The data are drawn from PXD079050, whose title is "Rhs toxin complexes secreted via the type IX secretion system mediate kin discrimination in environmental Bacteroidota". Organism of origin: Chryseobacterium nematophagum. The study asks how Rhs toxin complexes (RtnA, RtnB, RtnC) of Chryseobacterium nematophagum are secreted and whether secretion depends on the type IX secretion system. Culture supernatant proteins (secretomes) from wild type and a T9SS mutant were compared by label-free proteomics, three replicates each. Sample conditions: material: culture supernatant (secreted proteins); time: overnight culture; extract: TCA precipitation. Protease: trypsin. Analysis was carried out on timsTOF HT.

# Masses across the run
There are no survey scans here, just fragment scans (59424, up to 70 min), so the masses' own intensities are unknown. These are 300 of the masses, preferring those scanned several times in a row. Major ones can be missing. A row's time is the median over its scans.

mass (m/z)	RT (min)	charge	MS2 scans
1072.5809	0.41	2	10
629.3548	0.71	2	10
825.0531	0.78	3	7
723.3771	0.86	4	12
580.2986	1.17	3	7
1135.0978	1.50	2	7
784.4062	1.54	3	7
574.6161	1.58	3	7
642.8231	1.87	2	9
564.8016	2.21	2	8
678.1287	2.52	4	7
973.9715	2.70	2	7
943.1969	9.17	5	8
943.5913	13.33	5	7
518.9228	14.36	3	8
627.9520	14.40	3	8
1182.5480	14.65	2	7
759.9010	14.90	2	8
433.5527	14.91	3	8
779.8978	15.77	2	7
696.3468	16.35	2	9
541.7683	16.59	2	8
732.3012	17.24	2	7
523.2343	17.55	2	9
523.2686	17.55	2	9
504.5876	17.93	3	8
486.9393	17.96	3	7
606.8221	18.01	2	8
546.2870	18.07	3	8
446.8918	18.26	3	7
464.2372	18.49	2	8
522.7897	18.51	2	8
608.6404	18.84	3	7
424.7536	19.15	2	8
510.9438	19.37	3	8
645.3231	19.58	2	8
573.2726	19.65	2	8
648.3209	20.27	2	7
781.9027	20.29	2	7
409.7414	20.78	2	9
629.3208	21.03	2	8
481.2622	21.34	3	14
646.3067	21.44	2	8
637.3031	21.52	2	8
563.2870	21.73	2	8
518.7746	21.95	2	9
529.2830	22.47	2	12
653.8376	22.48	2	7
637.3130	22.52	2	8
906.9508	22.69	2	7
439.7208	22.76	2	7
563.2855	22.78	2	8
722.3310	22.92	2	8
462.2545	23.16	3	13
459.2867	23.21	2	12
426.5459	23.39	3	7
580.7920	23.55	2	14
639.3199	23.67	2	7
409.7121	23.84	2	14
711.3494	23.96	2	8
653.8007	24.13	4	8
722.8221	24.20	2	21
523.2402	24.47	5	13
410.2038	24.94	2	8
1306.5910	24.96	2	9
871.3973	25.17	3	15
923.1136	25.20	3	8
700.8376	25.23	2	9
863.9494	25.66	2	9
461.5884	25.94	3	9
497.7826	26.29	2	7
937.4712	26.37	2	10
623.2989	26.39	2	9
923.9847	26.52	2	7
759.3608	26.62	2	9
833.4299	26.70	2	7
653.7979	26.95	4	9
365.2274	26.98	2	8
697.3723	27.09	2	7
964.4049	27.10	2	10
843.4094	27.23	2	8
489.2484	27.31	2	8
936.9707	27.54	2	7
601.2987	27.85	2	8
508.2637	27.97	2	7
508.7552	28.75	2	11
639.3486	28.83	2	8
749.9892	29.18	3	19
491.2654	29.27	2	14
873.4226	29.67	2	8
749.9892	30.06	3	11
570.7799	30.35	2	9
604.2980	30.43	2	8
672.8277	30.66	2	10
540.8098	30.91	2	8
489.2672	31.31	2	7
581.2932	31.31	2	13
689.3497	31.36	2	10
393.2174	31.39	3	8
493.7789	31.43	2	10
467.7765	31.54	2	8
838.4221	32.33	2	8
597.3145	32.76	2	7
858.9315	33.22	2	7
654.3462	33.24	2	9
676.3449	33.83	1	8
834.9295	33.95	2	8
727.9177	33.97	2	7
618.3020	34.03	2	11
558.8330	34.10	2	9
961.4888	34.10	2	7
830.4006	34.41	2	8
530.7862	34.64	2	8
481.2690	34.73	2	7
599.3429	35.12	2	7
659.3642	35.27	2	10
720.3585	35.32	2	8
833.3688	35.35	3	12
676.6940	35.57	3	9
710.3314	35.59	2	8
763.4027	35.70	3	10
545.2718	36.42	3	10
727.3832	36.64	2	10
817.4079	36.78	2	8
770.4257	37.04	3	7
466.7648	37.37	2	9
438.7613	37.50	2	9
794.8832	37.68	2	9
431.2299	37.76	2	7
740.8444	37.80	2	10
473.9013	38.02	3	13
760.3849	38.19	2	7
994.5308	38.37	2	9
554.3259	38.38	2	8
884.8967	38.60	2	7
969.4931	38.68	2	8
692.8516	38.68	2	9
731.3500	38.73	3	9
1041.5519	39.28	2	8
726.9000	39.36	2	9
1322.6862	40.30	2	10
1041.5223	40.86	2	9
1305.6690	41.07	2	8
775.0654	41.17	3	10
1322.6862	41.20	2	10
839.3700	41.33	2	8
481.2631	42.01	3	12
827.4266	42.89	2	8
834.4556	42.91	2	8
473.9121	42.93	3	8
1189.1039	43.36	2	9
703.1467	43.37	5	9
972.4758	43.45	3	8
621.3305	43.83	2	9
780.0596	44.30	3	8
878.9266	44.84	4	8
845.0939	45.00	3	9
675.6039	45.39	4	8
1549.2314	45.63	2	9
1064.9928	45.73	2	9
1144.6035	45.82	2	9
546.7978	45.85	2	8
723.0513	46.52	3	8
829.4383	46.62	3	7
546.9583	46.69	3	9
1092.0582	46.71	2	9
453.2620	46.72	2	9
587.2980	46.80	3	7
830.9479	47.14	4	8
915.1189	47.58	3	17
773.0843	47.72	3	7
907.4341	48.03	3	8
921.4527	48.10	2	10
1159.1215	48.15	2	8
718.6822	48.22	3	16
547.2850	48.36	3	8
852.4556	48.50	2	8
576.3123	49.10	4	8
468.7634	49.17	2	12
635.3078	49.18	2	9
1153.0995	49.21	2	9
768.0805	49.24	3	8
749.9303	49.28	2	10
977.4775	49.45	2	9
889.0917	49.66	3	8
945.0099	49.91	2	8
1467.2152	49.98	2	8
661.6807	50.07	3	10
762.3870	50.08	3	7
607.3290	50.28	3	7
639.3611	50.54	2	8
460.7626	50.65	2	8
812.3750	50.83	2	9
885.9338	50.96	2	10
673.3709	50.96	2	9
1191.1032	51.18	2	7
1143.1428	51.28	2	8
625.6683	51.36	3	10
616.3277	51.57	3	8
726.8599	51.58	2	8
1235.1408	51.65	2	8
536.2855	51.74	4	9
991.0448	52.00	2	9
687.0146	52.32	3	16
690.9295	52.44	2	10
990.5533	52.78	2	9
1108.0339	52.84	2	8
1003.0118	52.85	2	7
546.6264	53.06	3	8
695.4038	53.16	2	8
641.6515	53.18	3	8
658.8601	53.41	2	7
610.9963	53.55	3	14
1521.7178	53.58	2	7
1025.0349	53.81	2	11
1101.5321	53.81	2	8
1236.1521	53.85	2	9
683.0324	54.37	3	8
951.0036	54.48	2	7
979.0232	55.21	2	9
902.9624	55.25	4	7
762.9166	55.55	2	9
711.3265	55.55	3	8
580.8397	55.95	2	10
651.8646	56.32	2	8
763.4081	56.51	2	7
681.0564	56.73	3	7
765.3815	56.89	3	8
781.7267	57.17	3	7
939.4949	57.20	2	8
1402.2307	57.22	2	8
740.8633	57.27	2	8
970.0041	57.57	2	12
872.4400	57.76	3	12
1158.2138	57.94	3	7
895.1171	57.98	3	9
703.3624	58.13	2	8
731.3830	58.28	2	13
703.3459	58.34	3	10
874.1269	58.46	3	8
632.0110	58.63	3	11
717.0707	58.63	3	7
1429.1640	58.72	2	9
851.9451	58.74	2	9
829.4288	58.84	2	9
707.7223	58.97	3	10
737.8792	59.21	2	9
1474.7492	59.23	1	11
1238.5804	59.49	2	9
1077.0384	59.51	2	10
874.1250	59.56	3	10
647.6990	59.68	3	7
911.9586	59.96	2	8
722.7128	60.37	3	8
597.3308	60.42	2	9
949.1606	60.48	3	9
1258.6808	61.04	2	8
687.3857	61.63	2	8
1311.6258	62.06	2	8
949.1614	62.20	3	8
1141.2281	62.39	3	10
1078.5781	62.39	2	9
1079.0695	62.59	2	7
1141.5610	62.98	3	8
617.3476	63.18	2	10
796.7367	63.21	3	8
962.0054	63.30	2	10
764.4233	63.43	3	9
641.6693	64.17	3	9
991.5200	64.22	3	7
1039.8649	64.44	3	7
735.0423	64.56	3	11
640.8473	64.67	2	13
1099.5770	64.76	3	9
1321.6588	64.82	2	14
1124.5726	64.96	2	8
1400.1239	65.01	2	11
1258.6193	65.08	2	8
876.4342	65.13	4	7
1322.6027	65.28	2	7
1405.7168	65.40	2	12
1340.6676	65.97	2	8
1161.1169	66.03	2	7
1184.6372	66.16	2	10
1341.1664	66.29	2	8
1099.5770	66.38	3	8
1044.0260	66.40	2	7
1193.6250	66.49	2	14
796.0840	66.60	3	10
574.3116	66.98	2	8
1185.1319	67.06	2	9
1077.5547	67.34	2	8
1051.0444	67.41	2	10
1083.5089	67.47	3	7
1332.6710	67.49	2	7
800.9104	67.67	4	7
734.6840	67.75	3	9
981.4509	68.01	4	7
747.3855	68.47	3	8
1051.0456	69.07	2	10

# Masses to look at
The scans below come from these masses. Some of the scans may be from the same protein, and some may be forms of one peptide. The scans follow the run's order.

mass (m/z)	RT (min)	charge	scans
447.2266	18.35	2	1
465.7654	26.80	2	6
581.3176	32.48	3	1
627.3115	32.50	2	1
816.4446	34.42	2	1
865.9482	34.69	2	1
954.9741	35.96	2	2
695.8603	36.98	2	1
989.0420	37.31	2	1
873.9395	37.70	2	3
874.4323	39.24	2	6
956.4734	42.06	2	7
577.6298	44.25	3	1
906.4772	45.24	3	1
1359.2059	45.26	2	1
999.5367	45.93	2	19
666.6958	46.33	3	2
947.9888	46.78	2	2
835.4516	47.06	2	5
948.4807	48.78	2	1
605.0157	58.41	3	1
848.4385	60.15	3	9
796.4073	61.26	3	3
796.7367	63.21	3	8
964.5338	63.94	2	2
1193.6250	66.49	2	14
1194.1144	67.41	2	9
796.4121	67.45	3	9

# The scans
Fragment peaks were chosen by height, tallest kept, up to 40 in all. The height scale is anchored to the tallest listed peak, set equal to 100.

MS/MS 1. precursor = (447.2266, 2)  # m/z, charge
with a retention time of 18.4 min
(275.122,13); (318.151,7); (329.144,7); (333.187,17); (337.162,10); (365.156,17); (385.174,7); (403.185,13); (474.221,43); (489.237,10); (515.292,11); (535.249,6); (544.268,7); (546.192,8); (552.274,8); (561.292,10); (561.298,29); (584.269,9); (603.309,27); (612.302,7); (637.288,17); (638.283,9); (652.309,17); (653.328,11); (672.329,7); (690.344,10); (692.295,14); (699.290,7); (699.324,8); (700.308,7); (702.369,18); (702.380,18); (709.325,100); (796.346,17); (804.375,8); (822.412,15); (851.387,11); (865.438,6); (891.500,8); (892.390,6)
ID: ALGYNNNK, secure
What each peak is:
489.237 y4
652.309 y5
692.295 y6-NH3
709.325 y6
822.412 y7
Likely also present: HHQAYVDNLNK (3+, m/z 446.89): b3 403.185, b4 474.221, y5 603.309, b5 637.288, y6 702.380, y7 865.438

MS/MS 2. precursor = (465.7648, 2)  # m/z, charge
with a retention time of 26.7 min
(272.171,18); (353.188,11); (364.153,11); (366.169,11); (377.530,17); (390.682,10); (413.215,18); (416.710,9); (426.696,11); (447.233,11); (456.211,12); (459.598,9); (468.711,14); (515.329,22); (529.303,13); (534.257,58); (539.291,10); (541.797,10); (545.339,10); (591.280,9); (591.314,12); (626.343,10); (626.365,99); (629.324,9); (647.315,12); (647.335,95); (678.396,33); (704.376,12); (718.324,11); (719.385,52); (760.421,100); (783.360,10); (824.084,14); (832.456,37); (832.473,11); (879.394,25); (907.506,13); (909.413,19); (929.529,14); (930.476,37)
ID: GIILNSDAK, probable
What each peak is:
534.257 y5
629.324 y6-H2O
647.335 y6
760.421 y7

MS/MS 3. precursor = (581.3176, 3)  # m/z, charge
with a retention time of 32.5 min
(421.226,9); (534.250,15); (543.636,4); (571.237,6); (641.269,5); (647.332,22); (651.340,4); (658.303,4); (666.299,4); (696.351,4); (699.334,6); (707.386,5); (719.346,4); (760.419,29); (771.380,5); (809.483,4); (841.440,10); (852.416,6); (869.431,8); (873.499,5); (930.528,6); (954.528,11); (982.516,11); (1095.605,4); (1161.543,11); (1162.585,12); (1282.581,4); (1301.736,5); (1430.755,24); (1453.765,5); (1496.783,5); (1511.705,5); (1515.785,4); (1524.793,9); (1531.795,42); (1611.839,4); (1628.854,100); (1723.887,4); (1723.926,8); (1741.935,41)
Relative to scan 2, this peptide measures about 811.42 Da heavier. Shared peaks include scan 2's y5, y6 and y7.
ID: LPTEQDKGIILNSDAK, secure
What each peak is:
534.250 y5
571.237 internal-PTEQD
647.332 y6
666.299 b6-H2O
699.334 internal-PTEQDK
760.419 y7
841.440 a8
852.416 b8-NH3
869.431 b8
873.499 y8
930.528 y9
954.528 a9
982.516 b9
1095.605 b10
1430.755 y13
1524.793 b14
1531.795 y14
1611.839 y15-NH3
1628.854 y15
1741.935 p

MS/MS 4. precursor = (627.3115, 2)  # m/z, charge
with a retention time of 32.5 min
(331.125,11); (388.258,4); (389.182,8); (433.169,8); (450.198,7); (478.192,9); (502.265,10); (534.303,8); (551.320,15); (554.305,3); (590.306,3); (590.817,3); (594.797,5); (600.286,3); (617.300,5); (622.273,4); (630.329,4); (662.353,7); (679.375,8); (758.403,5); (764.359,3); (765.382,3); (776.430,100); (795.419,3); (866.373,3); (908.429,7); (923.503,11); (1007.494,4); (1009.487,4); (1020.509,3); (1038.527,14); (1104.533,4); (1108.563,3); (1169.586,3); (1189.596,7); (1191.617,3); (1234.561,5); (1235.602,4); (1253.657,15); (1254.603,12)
ID: SGADFPQYIQK, secure
What each peak is:
331.125 b4
388.258 y3
389.182 internal-PQY
450.198 a5
478.192 b5
502.265 internal-PQYI
551.320 y4
630.329 internal-PQYIQ
662.353 y5-NH3
679.375 y5
776.430 y6
866.373 b8
923.503 y7
1020.509 y8-H2O
1038.527 y8

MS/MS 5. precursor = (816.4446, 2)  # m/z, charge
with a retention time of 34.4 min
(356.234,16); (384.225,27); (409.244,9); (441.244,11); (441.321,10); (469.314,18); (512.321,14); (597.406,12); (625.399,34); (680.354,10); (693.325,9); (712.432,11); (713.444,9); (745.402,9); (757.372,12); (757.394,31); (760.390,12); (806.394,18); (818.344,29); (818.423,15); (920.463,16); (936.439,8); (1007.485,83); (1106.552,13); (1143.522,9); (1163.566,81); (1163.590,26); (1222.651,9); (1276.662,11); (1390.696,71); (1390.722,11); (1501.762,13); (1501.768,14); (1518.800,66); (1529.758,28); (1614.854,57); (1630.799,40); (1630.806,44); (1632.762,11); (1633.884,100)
ID: IKNLGVSYYNAYVK, secure
What each peak is:
356.234 b3
384.225 internal-NLGV
409.244 y3
441.321 a4
469.314 b4
597.406 a6
625.399 b6
712.432 b7
757.394 y6
920.463 y7
1007.485 y8
1106.552 y9
1163.566 y10
1276.662 y11
1390.696 y12
1501.768 y13-NH3
1518.800 y13

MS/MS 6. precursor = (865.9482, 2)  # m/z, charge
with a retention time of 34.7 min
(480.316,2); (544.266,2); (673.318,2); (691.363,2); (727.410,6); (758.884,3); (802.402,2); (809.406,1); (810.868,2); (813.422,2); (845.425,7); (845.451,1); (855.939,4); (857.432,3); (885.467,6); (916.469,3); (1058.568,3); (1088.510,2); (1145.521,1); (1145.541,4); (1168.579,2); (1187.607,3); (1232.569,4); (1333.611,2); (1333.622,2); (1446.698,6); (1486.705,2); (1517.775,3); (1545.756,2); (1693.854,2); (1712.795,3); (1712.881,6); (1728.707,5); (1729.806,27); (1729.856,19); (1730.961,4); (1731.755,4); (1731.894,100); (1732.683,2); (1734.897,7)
ID: IAVLTSGGDAPGM(ox)NAALR at M+1, probable
What each peak is:
480.316 b5-H2O
691.363 y6
845.425 y8
885.467 b10
916.469 y9
1088.510 y11
1145.541 y12
1168.579 b13-H2O
1232.569 y13
1333.622 y14
1446.698 y15
1545.756 y16

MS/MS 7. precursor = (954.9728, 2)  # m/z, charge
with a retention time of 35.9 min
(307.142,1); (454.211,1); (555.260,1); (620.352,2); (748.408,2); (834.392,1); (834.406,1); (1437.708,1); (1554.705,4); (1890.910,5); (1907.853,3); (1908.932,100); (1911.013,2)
ID: LQLHQQGGTDYLTFC(cam)K, probable
What each peak is:
307.142 y2
454.211 y3
555.260 y4
620.352 b5
748.408 b6
834.392 y14++
1437.708 b13-H2O
1554.705 y13
1908.932 p

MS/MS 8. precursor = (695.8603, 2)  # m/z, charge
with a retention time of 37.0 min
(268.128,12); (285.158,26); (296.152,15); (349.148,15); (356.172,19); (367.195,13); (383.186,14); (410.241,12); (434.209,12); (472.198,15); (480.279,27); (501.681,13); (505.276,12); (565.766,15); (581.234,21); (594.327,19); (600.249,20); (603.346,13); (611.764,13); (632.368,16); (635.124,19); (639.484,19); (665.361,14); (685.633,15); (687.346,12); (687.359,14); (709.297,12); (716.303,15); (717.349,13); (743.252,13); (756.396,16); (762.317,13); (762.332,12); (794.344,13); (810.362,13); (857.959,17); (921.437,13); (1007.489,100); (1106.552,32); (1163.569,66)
Relative to scan 5, the neutral mass is about 241.17 Da lighter. Recurring here: that scan's y8, y9 and y10.
ID: NLGVSYYNAYVK, probable
What each peak is:
268.128 b3-NH3
285.158 b3
367.195 b4-NH3
480.279 y4
594.327 y5
687.346 p-NH3++
1007.489 y8
1106.552 y9
1163.569 y10

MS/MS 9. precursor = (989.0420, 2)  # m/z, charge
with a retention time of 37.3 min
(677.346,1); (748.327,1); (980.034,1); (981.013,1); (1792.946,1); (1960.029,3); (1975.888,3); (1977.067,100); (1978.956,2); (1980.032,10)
ID: ALGYNNN(deam)KIVVLSGTEGVK, outside chance; alternatively ALGYN(deam)NNKIVVLSGTEGVK, outside chance; alternatively ALGYNN(deam)NKIVVLSGTEGVK, outside chance
The doubt is over which residue is modified.
What each peak is, taking the likeliest candidate:
677.346 y7
748.327 b7
980.034 p-H2O++
1792.946 y17
1977.067 p

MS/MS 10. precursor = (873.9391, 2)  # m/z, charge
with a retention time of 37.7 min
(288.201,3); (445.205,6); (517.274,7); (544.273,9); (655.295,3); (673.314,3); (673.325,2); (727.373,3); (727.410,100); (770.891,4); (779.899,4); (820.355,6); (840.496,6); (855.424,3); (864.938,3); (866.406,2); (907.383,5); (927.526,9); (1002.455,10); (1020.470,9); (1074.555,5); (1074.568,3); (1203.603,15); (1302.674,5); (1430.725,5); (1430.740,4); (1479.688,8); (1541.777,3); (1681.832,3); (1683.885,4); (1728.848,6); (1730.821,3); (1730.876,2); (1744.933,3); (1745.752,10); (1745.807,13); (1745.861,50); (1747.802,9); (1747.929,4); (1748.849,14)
ID: TSQQVEM(ox)SIPINDLR, secure
What each peak is:
288.201 y2
445.205 b4
517.274 y4
544.273 b5
673.314 b6
727.410 y6
770.891 y13-H2O++
779.899 y13++
820.355 b7
840.496 y7
864.938 p-H2O++
907.383 b8
927.526 y8
1002.455 b9-H2O
1020.470 b9
1074.568 y9
1203.603 y10
1302.674 y11
1430.725 y12
1541.777 y13-NH3

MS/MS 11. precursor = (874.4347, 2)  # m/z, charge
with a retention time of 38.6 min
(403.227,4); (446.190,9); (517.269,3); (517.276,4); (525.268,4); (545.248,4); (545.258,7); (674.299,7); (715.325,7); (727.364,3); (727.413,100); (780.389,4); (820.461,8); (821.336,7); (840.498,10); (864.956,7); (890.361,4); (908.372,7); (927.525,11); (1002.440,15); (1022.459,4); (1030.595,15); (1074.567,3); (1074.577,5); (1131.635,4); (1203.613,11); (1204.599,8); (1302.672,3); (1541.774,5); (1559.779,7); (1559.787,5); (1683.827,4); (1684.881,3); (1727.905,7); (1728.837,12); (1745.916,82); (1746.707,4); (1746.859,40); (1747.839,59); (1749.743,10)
Against scan 10, this peptide measures about 0.99 Da heavier. Recurring here: that scan's y4, y6, y7, y8, y9, y10 and y11. Moved by the same mass: scan 10's b4 to 446.190, b5 to 545.258, b6 to 674.299, b7 to 821.336, b8 to 908.372.
ID: TSQQ(deam)VEM(ox)SIPINDLR, uncertain; alternatively TSQ(deam)QVEM(ox)SIPINDLR, uncertain
The doubt is over which residue is modified.
What each peak is, taking the likeliest candidate:
403.227 y3
446.190 b4
517.276 y4
545.258 b5
674.299 b6
727.413 y6
780.389 y13++
821.336 b7
840.498 y7
890.361 b8-H2O
908.372 b8
927.525 y8
1074.567 y9
1203.613 y10
1302.672 y11
1541.774 y13-H2O
1559.779 y13

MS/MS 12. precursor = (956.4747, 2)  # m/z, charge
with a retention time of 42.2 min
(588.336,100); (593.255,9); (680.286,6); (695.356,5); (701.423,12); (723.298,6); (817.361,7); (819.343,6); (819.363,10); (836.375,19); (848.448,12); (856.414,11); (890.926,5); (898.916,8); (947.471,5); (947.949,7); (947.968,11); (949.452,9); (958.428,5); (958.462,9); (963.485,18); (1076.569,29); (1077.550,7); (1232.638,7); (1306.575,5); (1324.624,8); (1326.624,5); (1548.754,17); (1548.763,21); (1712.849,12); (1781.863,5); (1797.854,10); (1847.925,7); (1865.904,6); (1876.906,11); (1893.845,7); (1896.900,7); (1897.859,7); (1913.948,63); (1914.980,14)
ID: ISYN(deam)NSGVLDM(ox)IPGSTVK, uncertain; alternatively ISYNN(deam)SGVLDM(ox)IPGSTVK, uncertain
The doubt is over which residue is modified.
What each peak is, taking the likeliest candidate:
588.336 y6
593.255 b5
680.286 b6
701.423 y7
819.343 b8-NH3
836.375 b8
848.448 y8
856.414 y16++
890.926 y17-H2O++
947.471 p-H2O++
947.949 p-NH3++
947.968 p-H2O++ 13C
949.452 b9
963.485 y9
1076.569 y10
1232.638 y12
1306.575 b12-H2O
1324.624 b12
1548.754 y15

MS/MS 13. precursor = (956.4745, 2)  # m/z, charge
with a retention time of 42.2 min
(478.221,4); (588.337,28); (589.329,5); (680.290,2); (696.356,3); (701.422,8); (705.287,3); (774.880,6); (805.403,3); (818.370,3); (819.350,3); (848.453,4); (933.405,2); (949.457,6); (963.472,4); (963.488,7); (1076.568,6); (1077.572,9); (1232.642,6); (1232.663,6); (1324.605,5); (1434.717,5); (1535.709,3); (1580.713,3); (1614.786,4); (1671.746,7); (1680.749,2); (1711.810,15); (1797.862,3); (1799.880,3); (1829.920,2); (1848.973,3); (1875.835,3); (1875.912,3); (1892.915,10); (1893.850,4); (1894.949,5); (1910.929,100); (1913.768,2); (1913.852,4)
ID: ISYNN(deam)SGVLDM(ox)IPGSTVK, probable
What each peak is:
478.221 b4
588.337 y6
680.290 b6
701.422 y7
774.880 y15++
818.370 b8-H2O
819.350 b8-NH3
848.453 y8
949.457 b9
963.488 y9
1076.568 y10
1232.663 y12
1324.605 b12
1434.717 y14
1711.810 y16

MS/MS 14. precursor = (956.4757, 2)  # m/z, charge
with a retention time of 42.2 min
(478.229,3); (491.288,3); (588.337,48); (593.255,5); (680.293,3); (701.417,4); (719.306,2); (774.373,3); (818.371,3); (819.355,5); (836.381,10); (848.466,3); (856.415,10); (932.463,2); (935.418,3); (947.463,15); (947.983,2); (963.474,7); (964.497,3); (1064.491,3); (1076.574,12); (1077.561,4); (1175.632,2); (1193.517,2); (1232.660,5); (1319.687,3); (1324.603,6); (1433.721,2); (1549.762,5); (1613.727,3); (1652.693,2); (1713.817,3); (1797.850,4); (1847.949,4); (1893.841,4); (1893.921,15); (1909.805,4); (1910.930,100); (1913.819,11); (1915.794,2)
Same precursor as scan 13 and at about the same time. Shared peaks include scan 13's b6, b12, y6, y7, y8, y9, y10 and y12.
ID: ISYNN(deam)SGVLDM(ox)IPGSTVK, favoured; alternatively ISYN(deam)NSGVLDM(ox)IPGSTVK, outside chance
The doubt is over which residue is modified.
What each peak is, taking the likeliest candidate:
478.229 b4
491.288 y5
588.337 y6
593.255 b5
680.293 b6
701.417 y7
719.306 b7-H2O
818.371 b8-H2O
819.355 b8-NH3
836.381 b8
848.466 y8
856.415 y16++
947.463 p-H2O++
963.474 y9
1064.491 b10
1076.574 y10
1175.632 y11
1193.517 b11-H2O
1232.660 y12
1319.687 y13
1324.603 b12

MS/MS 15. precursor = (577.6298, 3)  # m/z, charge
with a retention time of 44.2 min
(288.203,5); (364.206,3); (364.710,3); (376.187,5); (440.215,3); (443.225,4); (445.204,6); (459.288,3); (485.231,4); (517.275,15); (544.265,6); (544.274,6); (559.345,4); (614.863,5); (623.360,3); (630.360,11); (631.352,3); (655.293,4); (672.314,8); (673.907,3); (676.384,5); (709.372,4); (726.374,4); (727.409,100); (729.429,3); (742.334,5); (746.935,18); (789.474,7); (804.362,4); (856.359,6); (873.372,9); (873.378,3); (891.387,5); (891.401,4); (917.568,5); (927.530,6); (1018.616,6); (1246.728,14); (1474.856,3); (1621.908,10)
Compared with scan 10, the neutral mass is about 16.00 Da lighter. Recurring here: scan 10's b4, b5, y2, y4, y6 and y8. Moved by the same mass: scan 10's b7 to 804.362, b8 to 891.387.
ID: TSQQVEMSIPINDLR, secure
What each peak is:
288.203 y2
364.206 y6++
440.215 internal-PIND
443.225 internal-SQQV
445.204 b4
517.275 y4
544.274 b5
630.360 y5
727.409 y6
804.362 b7
873.378 b8-H2O
891.387 b8
927.530 y8

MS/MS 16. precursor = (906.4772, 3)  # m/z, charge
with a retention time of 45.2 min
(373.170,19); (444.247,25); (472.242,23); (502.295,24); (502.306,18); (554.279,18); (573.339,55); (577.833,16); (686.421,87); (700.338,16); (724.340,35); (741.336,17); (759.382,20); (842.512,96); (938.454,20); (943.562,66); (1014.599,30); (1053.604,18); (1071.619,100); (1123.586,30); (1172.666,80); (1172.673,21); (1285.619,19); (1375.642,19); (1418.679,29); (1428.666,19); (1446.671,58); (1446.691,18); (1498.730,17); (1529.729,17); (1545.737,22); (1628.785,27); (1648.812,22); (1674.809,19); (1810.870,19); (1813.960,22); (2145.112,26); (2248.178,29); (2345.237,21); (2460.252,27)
ID: VGTDVTSSSSKYYAVTGATGVLAQLNK, secure
What each peak is:
373.170 b4
444.247 a5
472.242 b5
502.295 y4
573.339 y5
577.833 y12-H2O++
686.421 y6
842.512 y8
938.454 b19++
943.562 y9
1014.599 y10
1053.604 y11-H2O
1071.619 y11
1123.586 y22++
1172.666 y12
1375.642 b13
1418.679 a14
1428.666 b14-H2O
1446.671 b14
1545.737 b15
1628.785 b16-H2O
2145.112 b22
2345.237 y23
2460.252 y24

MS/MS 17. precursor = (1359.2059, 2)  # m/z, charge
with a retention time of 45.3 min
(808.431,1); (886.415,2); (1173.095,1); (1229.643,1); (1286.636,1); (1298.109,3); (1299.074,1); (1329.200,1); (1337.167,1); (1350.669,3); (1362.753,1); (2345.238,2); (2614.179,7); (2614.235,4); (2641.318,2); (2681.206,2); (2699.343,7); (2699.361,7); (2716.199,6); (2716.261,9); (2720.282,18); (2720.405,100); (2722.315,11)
ID: VGTDVTSSSSKYYAVTGATGVLAQLNK, uncertain
What each peak is:
1350.669 p-NH3++
2345.238 y23

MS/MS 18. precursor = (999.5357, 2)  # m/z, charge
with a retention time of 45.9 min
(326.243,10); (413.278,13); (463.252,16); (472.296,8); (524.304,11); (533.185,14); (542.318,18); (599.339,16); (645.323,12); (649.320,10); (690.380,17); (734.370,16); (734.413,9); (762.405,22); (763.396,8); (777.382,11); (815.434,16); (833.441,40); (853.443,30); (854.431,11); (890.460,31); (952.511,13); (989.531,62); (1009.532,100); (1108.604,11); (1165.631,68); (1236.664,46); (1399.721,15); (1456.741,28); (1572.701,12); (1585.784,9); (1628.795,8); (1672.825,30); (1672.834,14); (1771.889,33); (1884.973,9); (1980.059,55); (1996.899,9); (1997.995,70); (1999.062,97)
ID: LLVSEGYAGVGVYNLSTGAK, secure
What each peak is:
326.243 b3
413.278 b4
463.252 y5
524.304 b5-H2O
542.318 b5
599.339 b6
690.380 y7
734.413 a7
762.405 b7
815.434 b8-H2O
833.441 b8
853.443 y8
890.460 b9
952.511 y9
989.531 b10
1009.532 y10
1108.604 y11
1165.631 y12
1236.664 y13
1399.721 y14
1456.741 y15
1585.784 y16
1672.825 y17
1771.889 y18
1884.973 y19

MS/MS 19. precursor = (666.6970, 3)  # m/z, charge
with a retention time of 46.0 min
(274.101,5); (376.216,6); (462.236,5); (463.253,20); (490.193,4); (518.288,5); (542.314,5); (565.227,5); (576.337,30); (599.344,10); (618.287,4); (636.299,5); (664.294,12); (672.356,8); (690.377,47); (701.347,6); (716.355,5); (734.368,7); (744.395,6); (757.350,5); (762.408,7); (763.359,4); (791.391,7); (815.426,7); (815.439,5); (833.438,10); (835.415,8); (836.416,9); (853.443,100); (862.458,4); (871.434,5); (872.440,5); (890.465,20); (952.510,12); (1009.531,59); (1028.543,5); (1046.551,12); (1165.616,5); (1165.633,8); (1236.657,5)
Same neutral mass as scan 18, at another charge and at about the same time. Shared peaks include that scan's b9, y5, y7, y8, y9, y10, y12 and y13.
ID: LLVSEGYAGVGVYNLSTGAK, secure
What each peak is:
274.101 internal-SEG
376.216 y4
463.253 y5
542.314 b5
576.337 y6
599.344 b6
672.356 y7-H2O
690.377 y7
744.395 b7-H2O
762.408 b7
815.426 b8-H2O
833.438 b8
836.416 y8-NH3
853.443 y8
872.440 b9-H2O
890.465 b9
952.510 y9
1009.531 y10
1028.543 b11-H2O
1046.551 b11
1165.616 y12
1236.657 y13

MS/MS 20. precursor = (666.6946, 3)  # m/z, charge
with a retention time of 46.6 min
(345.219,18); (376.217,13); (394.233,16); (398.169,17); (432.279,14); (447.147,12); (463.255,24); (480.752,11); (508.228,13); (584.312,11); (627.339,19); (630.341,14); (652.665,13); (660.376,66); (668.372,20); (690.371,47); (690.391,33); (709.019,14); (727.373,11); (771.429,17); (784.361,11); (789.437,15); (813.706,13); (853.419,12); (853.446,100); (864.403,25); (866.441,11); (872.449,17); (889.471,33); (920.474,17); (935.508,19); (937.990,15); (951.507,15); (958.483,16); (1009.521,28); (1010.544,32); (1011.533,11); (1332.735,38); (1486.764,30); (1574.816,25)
Same neutral mass as scan 18, in a different charge state. Shared peaks include that scan's y5, y7, y8 and y10.
ID: LLVSEGYAGVGVYNLSTGAK, probable
What each peak is:
376.217 y4
463.255 y5
690.371 y7
853.446 y8
872.449 b9-H2O
1009.521 y10

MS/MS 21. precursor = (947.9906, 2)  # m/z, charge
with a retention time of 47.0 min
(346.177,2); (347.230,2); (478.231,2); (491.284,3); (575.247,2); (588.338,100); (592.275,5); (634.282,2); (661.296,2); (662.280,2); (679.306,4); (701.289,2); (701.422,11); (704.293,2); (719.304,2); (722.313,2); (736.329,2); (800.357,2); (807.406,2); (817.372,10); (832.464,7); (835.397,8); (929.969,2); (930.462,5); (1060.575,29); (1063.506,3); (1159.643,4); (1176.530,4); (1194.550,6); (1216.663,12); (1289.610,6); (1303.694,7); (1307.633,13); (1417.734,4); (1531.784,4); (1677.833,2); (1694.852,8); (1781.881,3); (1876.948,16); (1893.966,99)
Against scan 13, this peptide measures about 16.97 Da lighter. Recurring here: scan 13's b4, y6 and y7. Moved by the same mass: scan 13's b12 to 1307.633, y14 to 1417.734, y16 to 1694.852.
ID: ISYNNSGVLDMIPGSTVK, secure
What each peak is:
346.177 b3-H2O
347.230 y3
478.231 b4
491.284 y5
575.247 b5-NH3
588.338 y6
592.275 b5
661.296 b6-H2O
662.280 b6-NH3
679.306 b6
701.422 y7
719.304 b7-NH3
736.329 b7
807.406 a8
832.464 y8
835.397 b8
1060.575 y10
1063.506 b10
1159.643 y11
1176.530 b11-H2O
1194.550 b11
1216.663 y12
1303.694 y13
1307.633 b12
1417.734 y14
1531.784 y15
1677.833 y16-NH3
1694.852 y16
1781.881 y17

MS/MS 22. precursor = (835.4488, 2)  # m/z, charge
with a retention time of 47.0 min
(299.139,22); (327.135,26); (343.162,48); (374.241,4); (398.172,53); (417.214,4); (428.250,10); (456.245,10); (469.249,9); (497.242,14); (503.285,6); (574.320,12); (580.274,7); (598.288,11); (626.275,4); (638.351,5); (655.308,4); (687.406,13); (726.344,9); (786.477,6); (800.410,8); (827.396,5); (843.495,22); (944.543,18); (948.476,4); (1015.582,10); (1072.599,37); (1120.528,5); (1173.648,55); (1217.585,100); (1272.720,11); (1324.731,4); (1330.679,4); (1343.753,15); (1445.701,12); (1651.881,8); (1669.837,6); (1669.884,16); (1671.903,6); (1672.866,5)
ID: YYAVTGATGVLAQ(deam)LNK, probable; alternatively YYAVTGATGVLAQLN(deam)K, outside chance
The doubt is over which residue is modified.
What each peak is, taking the likeliest candidate:
299.139 a2
327.135 b2
374.241 y3
398.172 b3
469.249 a4
497.242 b4
503.285 y4
574.320 y5
580.274 b5-H2O
598.288 b5
655.308 b6
687.406 y6
726.344 b7
786.477 y7
827.396 b8
843.495 y8
944.543 y9
1015.582 y10
1072.599 y11
1173.648 y12
1272.720 y13
1343.753 y14
1669.884 p

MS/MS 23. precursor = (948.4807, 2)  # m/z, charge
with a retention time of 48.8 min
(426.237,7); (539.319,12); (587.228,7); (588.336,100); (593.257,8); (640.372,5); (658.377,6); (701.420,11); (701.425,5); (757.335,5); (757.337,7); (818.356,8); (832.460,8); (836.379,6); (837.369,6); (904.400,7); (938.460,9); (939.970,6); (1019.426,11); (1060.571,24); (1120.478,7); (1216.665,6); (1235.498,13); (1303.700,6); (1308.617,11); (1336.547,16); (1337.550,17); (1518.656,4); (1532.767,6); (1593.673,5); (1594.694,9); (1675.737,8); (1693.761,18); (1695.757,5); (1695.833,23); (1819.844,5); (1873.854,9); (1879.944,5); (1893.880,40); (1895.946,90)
Against scan 21, this peptide measures about 0.98 Da heavier. Shared peaks include that scan's y6, y7, y8, y10, y12 and y13. Shifted by that mass: scan 21's b5 to 593.257, b8 to 836.379, b12 to 1308.617, y15 to 1532.767, y16 to 1695.833.
ID: ISYNN(deam)SGVLDMIPGSTVK, uncertain; alternatively ISYN(deam)NSGVLDMIPGSTVK, uncertain
The doubt is over which residue is modified.
What each peak is, taking the likeliest candidate:
588.336 y6
593.257 b5
701.420 y7
832.460 y8
836.379 b8
939.970 p-NH3++
1060.571 y10
1216.665 y12
1303.700 y13
1308.617 b12
1532.767 y15
1695.833 y16
1895.946 p

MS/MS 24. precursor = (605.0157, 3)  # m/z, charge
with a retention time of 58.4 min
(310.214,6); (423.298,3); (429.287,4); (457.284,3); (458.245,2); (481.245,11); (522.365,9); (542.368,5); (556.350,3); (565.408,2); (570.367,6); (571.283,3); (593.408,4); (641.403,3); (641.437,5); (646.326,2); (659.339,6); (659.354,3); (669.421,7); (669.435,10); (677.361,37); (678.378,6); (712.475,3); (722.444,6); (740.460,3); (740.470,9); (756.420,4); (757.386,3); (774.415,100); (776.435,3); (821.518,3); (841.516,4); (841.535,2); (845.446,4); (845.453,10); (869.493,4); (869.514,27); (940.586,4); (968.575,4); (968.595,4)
ID: FPLVLVAEVAPPVYNGK, secure
What each peak is:
310.214 internal-PLV
423.298 internal-PLVL
429.287 a4
457.284 b4
481.245 y4
522.365 internal-PLVLV
542.368 a5
570.367 b5
641.437 a6
669.435 b6
677.361 y6
712.475 a7
740.470 b7
757.386 y7-NH3
774.415 y7
776.435 y15-NH3++
841.516 a8
845.453 y8
869.514 b8
940.586 a9
968.575 b9

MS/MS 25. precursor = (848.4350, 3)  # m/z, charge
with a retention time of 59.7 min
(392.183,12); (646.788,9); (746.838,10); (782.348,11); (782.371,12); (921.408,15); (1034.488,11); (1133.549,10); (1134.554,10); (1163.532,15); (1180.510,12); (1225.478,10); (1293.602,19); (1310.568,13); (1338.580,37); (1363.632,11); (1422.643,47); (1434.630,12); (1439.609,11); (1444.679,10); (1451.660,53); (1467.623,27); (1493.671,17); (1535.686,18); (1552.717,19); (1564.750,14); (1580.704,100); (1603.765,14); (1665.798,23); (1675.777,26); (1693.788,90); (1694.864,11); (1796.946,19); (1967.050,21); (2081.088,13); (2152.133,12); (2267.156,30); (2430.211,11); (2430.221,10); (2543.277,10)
ID: IYDANGLSLLTSFATSTDVAEAKR, probable
What each peak is:
392.183 b3
1796.946 y17
1967.050 y19
2081.088 y20
2152.133 y21
2267.156 y22
2430.211 y23

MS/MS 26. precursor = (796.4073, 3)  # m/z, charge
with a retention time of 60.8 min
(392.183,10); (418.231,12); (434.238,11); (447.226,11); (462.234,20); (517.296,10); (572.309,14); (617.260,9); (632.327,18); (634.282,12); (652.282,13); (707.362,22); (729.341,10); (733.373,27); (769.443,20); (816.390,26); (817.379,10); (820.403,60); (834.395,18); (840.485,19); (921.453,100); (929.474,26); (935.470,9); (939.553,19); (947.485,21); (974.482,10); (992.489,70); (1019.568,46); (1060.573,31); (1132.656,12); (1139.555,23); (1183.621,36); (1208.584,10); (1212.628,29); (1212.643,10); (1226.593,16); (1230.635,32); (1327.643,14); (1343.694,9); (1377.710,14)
ID: IYDANGLSLLTSFATSTDVAEAK, secure
What each peak is:
392.183 b3
418.231 y4
517.296 y5
617.260 b6-NH3
632.327 y6
634.282 b6
733.373 y7
816.390 b8-H2O
817.379 b8-NH3
820.403 y8
834.395 b8
921.453 y9
929.474 b9-H2O
947.485 b9
974.482 y10-H2O
992.489 y10
1060.573 b10
1139.555 y11
1208.584 y12-H2O
1226.593 y12
1230.635 b12-H2O
1327.643 y13
1377.710 b13-H2O

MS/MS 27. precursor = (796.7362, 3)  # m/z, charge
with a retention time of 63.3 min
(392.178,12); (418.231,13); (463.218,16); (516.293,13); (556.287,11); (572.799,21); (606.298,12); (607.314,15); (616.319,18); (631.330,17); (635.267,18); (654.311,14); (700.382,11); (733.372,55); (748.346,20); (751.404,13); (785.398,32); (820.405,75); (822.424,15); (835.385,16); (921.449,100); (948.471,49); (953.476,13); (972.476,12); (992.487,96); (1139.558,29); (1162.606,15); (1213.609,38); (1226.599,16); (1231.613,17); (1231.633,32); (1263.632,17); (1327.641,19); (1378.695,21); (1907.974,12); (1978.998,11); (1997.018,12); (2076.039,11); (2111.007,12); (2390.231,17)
Relative to scan 26, this peptide measures about 0.99 Da heavier. The peaks in common include that scan's y4, y7, y8, y9, y10, y11, y12 and y13. Moved by the same mass: scan 26's b6 to 635.267, b8 to 835.385, b9 to 948.471.
ID: IYDAN(deam)GLSLLTSFATSTDVAEAK, probable
What each peak is:
392.178 b3
418.231 y4
463.218 b4
635.267 b6
733.372 y7
748.346 b7
820.405 y8
835.385 b8
921.449 y9
948.471 b9
992.487 y10
1139.558 y11
1162.606 b11
1226.599 y12
1231.613 b12-H2O
1327.641 y13
1378.695 b13-H2O
1907.974 y19-H2O
1978.998 y20-H2O
1997.018 y20

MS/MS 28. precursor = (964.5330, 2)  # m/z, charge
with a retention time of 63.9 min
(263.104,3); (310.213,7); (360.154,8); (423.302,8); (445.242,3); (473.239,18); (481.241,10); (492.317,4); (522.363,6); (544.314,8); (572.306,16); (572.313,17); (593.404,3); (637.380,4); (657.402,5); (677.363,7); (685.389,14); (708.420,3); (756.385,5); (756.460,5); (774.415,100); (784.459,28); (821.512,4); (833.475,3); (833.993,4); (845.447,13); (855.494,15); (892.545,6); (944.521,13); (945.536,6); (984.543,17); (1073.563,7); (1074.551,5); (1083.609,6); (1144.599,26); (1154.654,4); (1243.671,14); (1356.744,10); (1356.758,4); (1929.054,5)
Against scan 24, this peptide measures about 115.03 Da heavier. Recurring here: that scan's y4, y6, y7 and y8. Moved by the same mass: that scan's b4 to 572.306 (b5 here), b5 to 685.389 (b6 here), b6 to 784.459 (b7 here), b7 to 855.494 (b8 here), b8 to 984.543 (b9 here).
ID: DFPLVLVAEVAPPVYNGK, secure
What each peak is:
263.104 b2
310.213 internal-PLV
360.154 b3
445.242 a4
473.239 b4
481.241 y4
522.363 internal-PLVLV
544.314 a5
572.306 b5
593.404 internal-PLVLVA
657.402 a6
677.363 y6
685.389 b6
756.460 a7
774.415 y7
784.459 b7
833.475 y16++
845.447 y8
855.494 b8
944.521 y9
984.543 b9
1073.563 y10
1083.609 b10
1144.599 y11
1154.654 b11
1243.671 y12
1356.758 y13

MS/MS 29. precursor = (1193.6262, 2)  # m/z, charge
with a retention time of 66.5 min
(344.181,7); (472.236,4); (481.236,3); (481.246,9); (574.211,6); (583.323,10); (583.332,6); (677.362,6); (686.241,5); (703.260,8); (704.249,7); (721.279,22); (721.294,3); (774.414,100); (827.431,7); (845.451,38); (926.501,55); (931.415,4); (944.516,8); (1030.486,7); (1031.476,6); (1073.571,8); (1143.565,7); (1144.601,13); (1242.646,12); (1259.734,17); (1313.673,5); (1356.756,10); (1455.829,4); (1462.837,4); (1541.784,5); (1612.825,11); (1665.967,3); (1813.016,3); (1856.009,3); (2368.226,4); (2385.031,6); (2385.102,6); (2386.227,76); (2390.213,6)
Relative to scan 28, this peptide measures about 458.19 Da heavier. The peaks in common include that scan's y4, y6, y7, y8, y9, y10, y11 and y13. Moved by the same mass: scan 28's b2 to 721.279 (b7 here), b4 to 931.415 (b9 here), b5 to 1030.486 (b10 here), b6 to 1143.565 (b11 here), b7 to 1242.646 (b12 here).
ID: DTNAGDFPLVLVAEVAPPVYNGK, secure
What each peak is:
481.236 y4
574.211 b6
677.362 y6
703.260 b7-H2O
704.249 b7-NH3
721.279 b7
774.414 y7
845.451 y8
931.415 b9
944.516 y9
1030.486 b10
1073.571 y10
1143.565 b11
1144.601 y11
1242.646 b12
1313.673 b13
1356.756 y13
1455.829 y14
1541.784 b15
1612.825 b16
1665.967 y16
1813.016 y17
2386.227 p

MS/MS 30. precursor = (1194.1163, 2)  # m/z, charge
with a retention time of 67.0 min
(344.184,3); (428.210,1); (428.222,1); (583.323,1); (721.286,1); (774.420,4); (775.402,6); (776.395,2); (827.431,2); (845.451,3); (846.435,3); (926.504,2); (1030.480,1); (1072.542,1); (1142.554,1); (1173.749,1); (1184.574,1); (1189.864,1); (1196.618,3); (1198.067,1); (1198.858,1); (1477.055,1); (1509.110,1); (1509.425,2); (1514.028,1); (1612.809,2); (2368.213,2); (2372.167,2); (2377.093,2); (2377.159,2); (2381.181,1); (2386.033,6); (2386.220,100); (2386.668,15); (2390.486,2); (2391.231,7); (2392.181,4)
ID: no reliable match

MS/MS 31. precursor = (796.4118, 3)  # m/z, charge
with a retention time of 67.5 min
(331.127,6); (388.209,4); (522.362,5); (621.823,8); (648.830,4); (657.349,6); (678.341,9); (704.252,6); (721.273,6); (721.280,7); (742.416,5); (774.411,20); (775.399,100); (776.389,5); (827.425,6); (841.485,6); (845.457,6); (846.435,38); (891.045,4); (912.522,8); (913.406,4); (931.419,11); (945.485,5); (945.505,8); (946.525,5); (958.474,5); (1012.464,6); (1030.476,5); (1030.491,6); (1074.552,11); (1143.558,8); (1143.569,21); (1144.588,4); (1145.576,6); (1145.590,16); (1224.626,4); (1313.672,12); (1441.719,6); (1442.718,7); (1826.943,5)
Against scan 29, the neutral mass is about 0.98 Da heavier. The peaks in common include scan 29's b7, b9, b10, b11 and b13. Shifted by that mass: that scan's y6 to 678.341, y7 to 775.399, y8 to 846.435, y9 to 945.505, y10 to 1074.552.
ID: DTNAGDFPLVLVAEVAPPVYN(deam)GK, probable
What each peak is:
331.127 b3
388.209 y7++
522.362 internal-PLVLV
678.341 y6
704.252 b7-NH3
721.280 b7
775.399 y7
846.435 y8
913.406 b9-H2O
931.419 b9
945.505 y9
1012.464 b10-H2O
1030.491 b10
1074.552 y10
1143.569 b11
1145.590 y11
1224.626 b12-H2O
1313.672 b13
1442.718 b14

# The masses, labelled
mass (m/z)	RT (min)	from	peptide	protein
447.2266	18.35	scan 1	ALGYNNNK	LVIVD repeat-containing protein (A0A3M7LEA9)
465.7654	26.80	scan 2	GIILNSDAK	LVIVD repeat-containing protein (A0A3M7LEA9)
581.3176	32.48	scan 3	LPTEQDKGIILNSDAK	LVIVD repeat-containing protein (A0A3M7LEA9)
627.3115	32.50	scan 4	SGADFPQYIQK	DUF1398 domain-containing protein (A0A3M7LCE3)
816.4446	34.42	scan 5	IKNLGVSYYNAYVK	DUF1398 domain-containing protein (A0A3M7LCE3)
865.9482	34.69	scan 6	IAVLTSGGDAPGM(ox)NAALR at M+1	pfkA
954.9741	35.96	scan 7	LQLHQQGGTDYLTFC(cam)K	DUF1398 domain-containing protein (A0A3M7LCE3)
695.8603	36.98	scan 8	NLGVSYYNAYVK	DUF1398 domain-containing protein (A0A3M7LCE3)
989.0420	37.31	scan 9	ALGYNNN(deam)KIVVLSGTEGVK (only a guess)	LVIVD repeat-containing protein (A0A3M7LEA9), if the peptide is right
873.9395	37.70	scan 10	TSQQVEM(ox)SIPINDLR	LVIVD repeat-containing protein (A0A3M7LEA9)
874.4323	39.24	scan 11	TSQQ(deam)VEM(ox)SIPINDLR (site uncertain)	LVIVD repeat-containing protein (A0A3M7LEA9)
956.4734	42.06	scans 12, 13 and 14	ISYNN(deam)SGVLDM(ox)IPGSTVK	LVIVD repeat-containing protein (A0A3M7LEA9)
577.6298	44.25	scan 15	TSQQVEMSIPINDLR	LVIVD repeat-containing protein (A0A3M7LEA9)
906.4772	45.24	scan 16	VGTDVTSSSSKYYAVTGATGVLAQLNK	LVIVD repeat-containing protein (A0A3M7LEA9)
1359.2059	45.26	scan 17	VGTDVTSSSSKYYAVTGATGVLAQLNK (uncertain)	LVIVD repeat-containing protein (A0A3M7LEA9), if the peptide is right
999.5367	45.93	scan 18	LLVSEGYAGVGVYNLSTGAK	LVIVD repeat-containing protein (A0A3M7LEA9)
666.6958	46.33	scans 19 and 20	LLVSEGYAGVGVYNLSTGAK	LVIVD repeat-containing protein (A0A3M7LEA9)
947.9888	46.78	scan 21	ISYNNSGVLDMIPGSTVK	LVIVD repeat-containing protein (A0A3M7LEA9)
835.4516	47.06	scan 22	YYAVTGATGVLAQ(deam)LNK (site uncertain)	LVIVD repeat-containing protein (A0A3M7LEA9)
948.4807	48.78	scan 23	ISYNN(deam)SGVLDMIPGSTVK (site uncertain)	LVIVD repeat-containing protein (A0A3M7LEA9)
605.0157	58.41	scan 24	FPLVLVAEVAPPVYNGK	LVIVD repeat-containing protein (A0A3M7LEA9)
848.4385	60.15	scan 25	IYDANGLSLLTSFATSTDVAEAKR	LVIVD repeat-containing protein (A0A3M7LEA9)
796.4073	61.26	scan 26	IYDANGLSLLTSFATSTDVAEAK	LVIVD repeat-containing protein (A0A3M7LEA9)
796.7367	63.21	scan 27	IYDAN(deam)GLSLLTSFATSTDVAEAK	LVIVD repeat-containing protein (A0A3M7LEA9)
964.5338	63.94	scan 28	DFPLVLVAEVAPPVYNGK	LVIVD repeat-containing protein (A0A3M7LEA9)
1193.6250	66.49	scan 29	DTNAGDFPLVLVAEVAPPVYNGK	LVIVD repeat-containing protein (A0A3M7LEA9)
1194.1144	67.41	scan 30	no label	-
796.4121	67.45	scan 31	DTNAGDFPLVLVAEVAPPVYN(deam)GK	LVIVD repeat-containing protein (A0A3M7LEA9)

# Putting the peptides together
- Scans 1, 2, 3, 10, 11, 12, 13, 14, 15, 16, 18, 19, 20, 21, 22, 23, 24, 25, 26, 27, 28, 29 and 31: 13 peptides of LVIVD repeat-containing protein (D1632_05215, A0A3M7LEA9). These scans cover residues 27-42, 48-88, 193-242, 254-277 and 286-305 of its 557 residues. Scans 9 and 17 may belong here too.
- Scans 4, 5, 7 and 8: 4 peptides of DUF1398 domain-containing protein (D1632_08870, A0A3M7LCE3). These scans cover residues 17-41 and 79-94 of its 131 residues.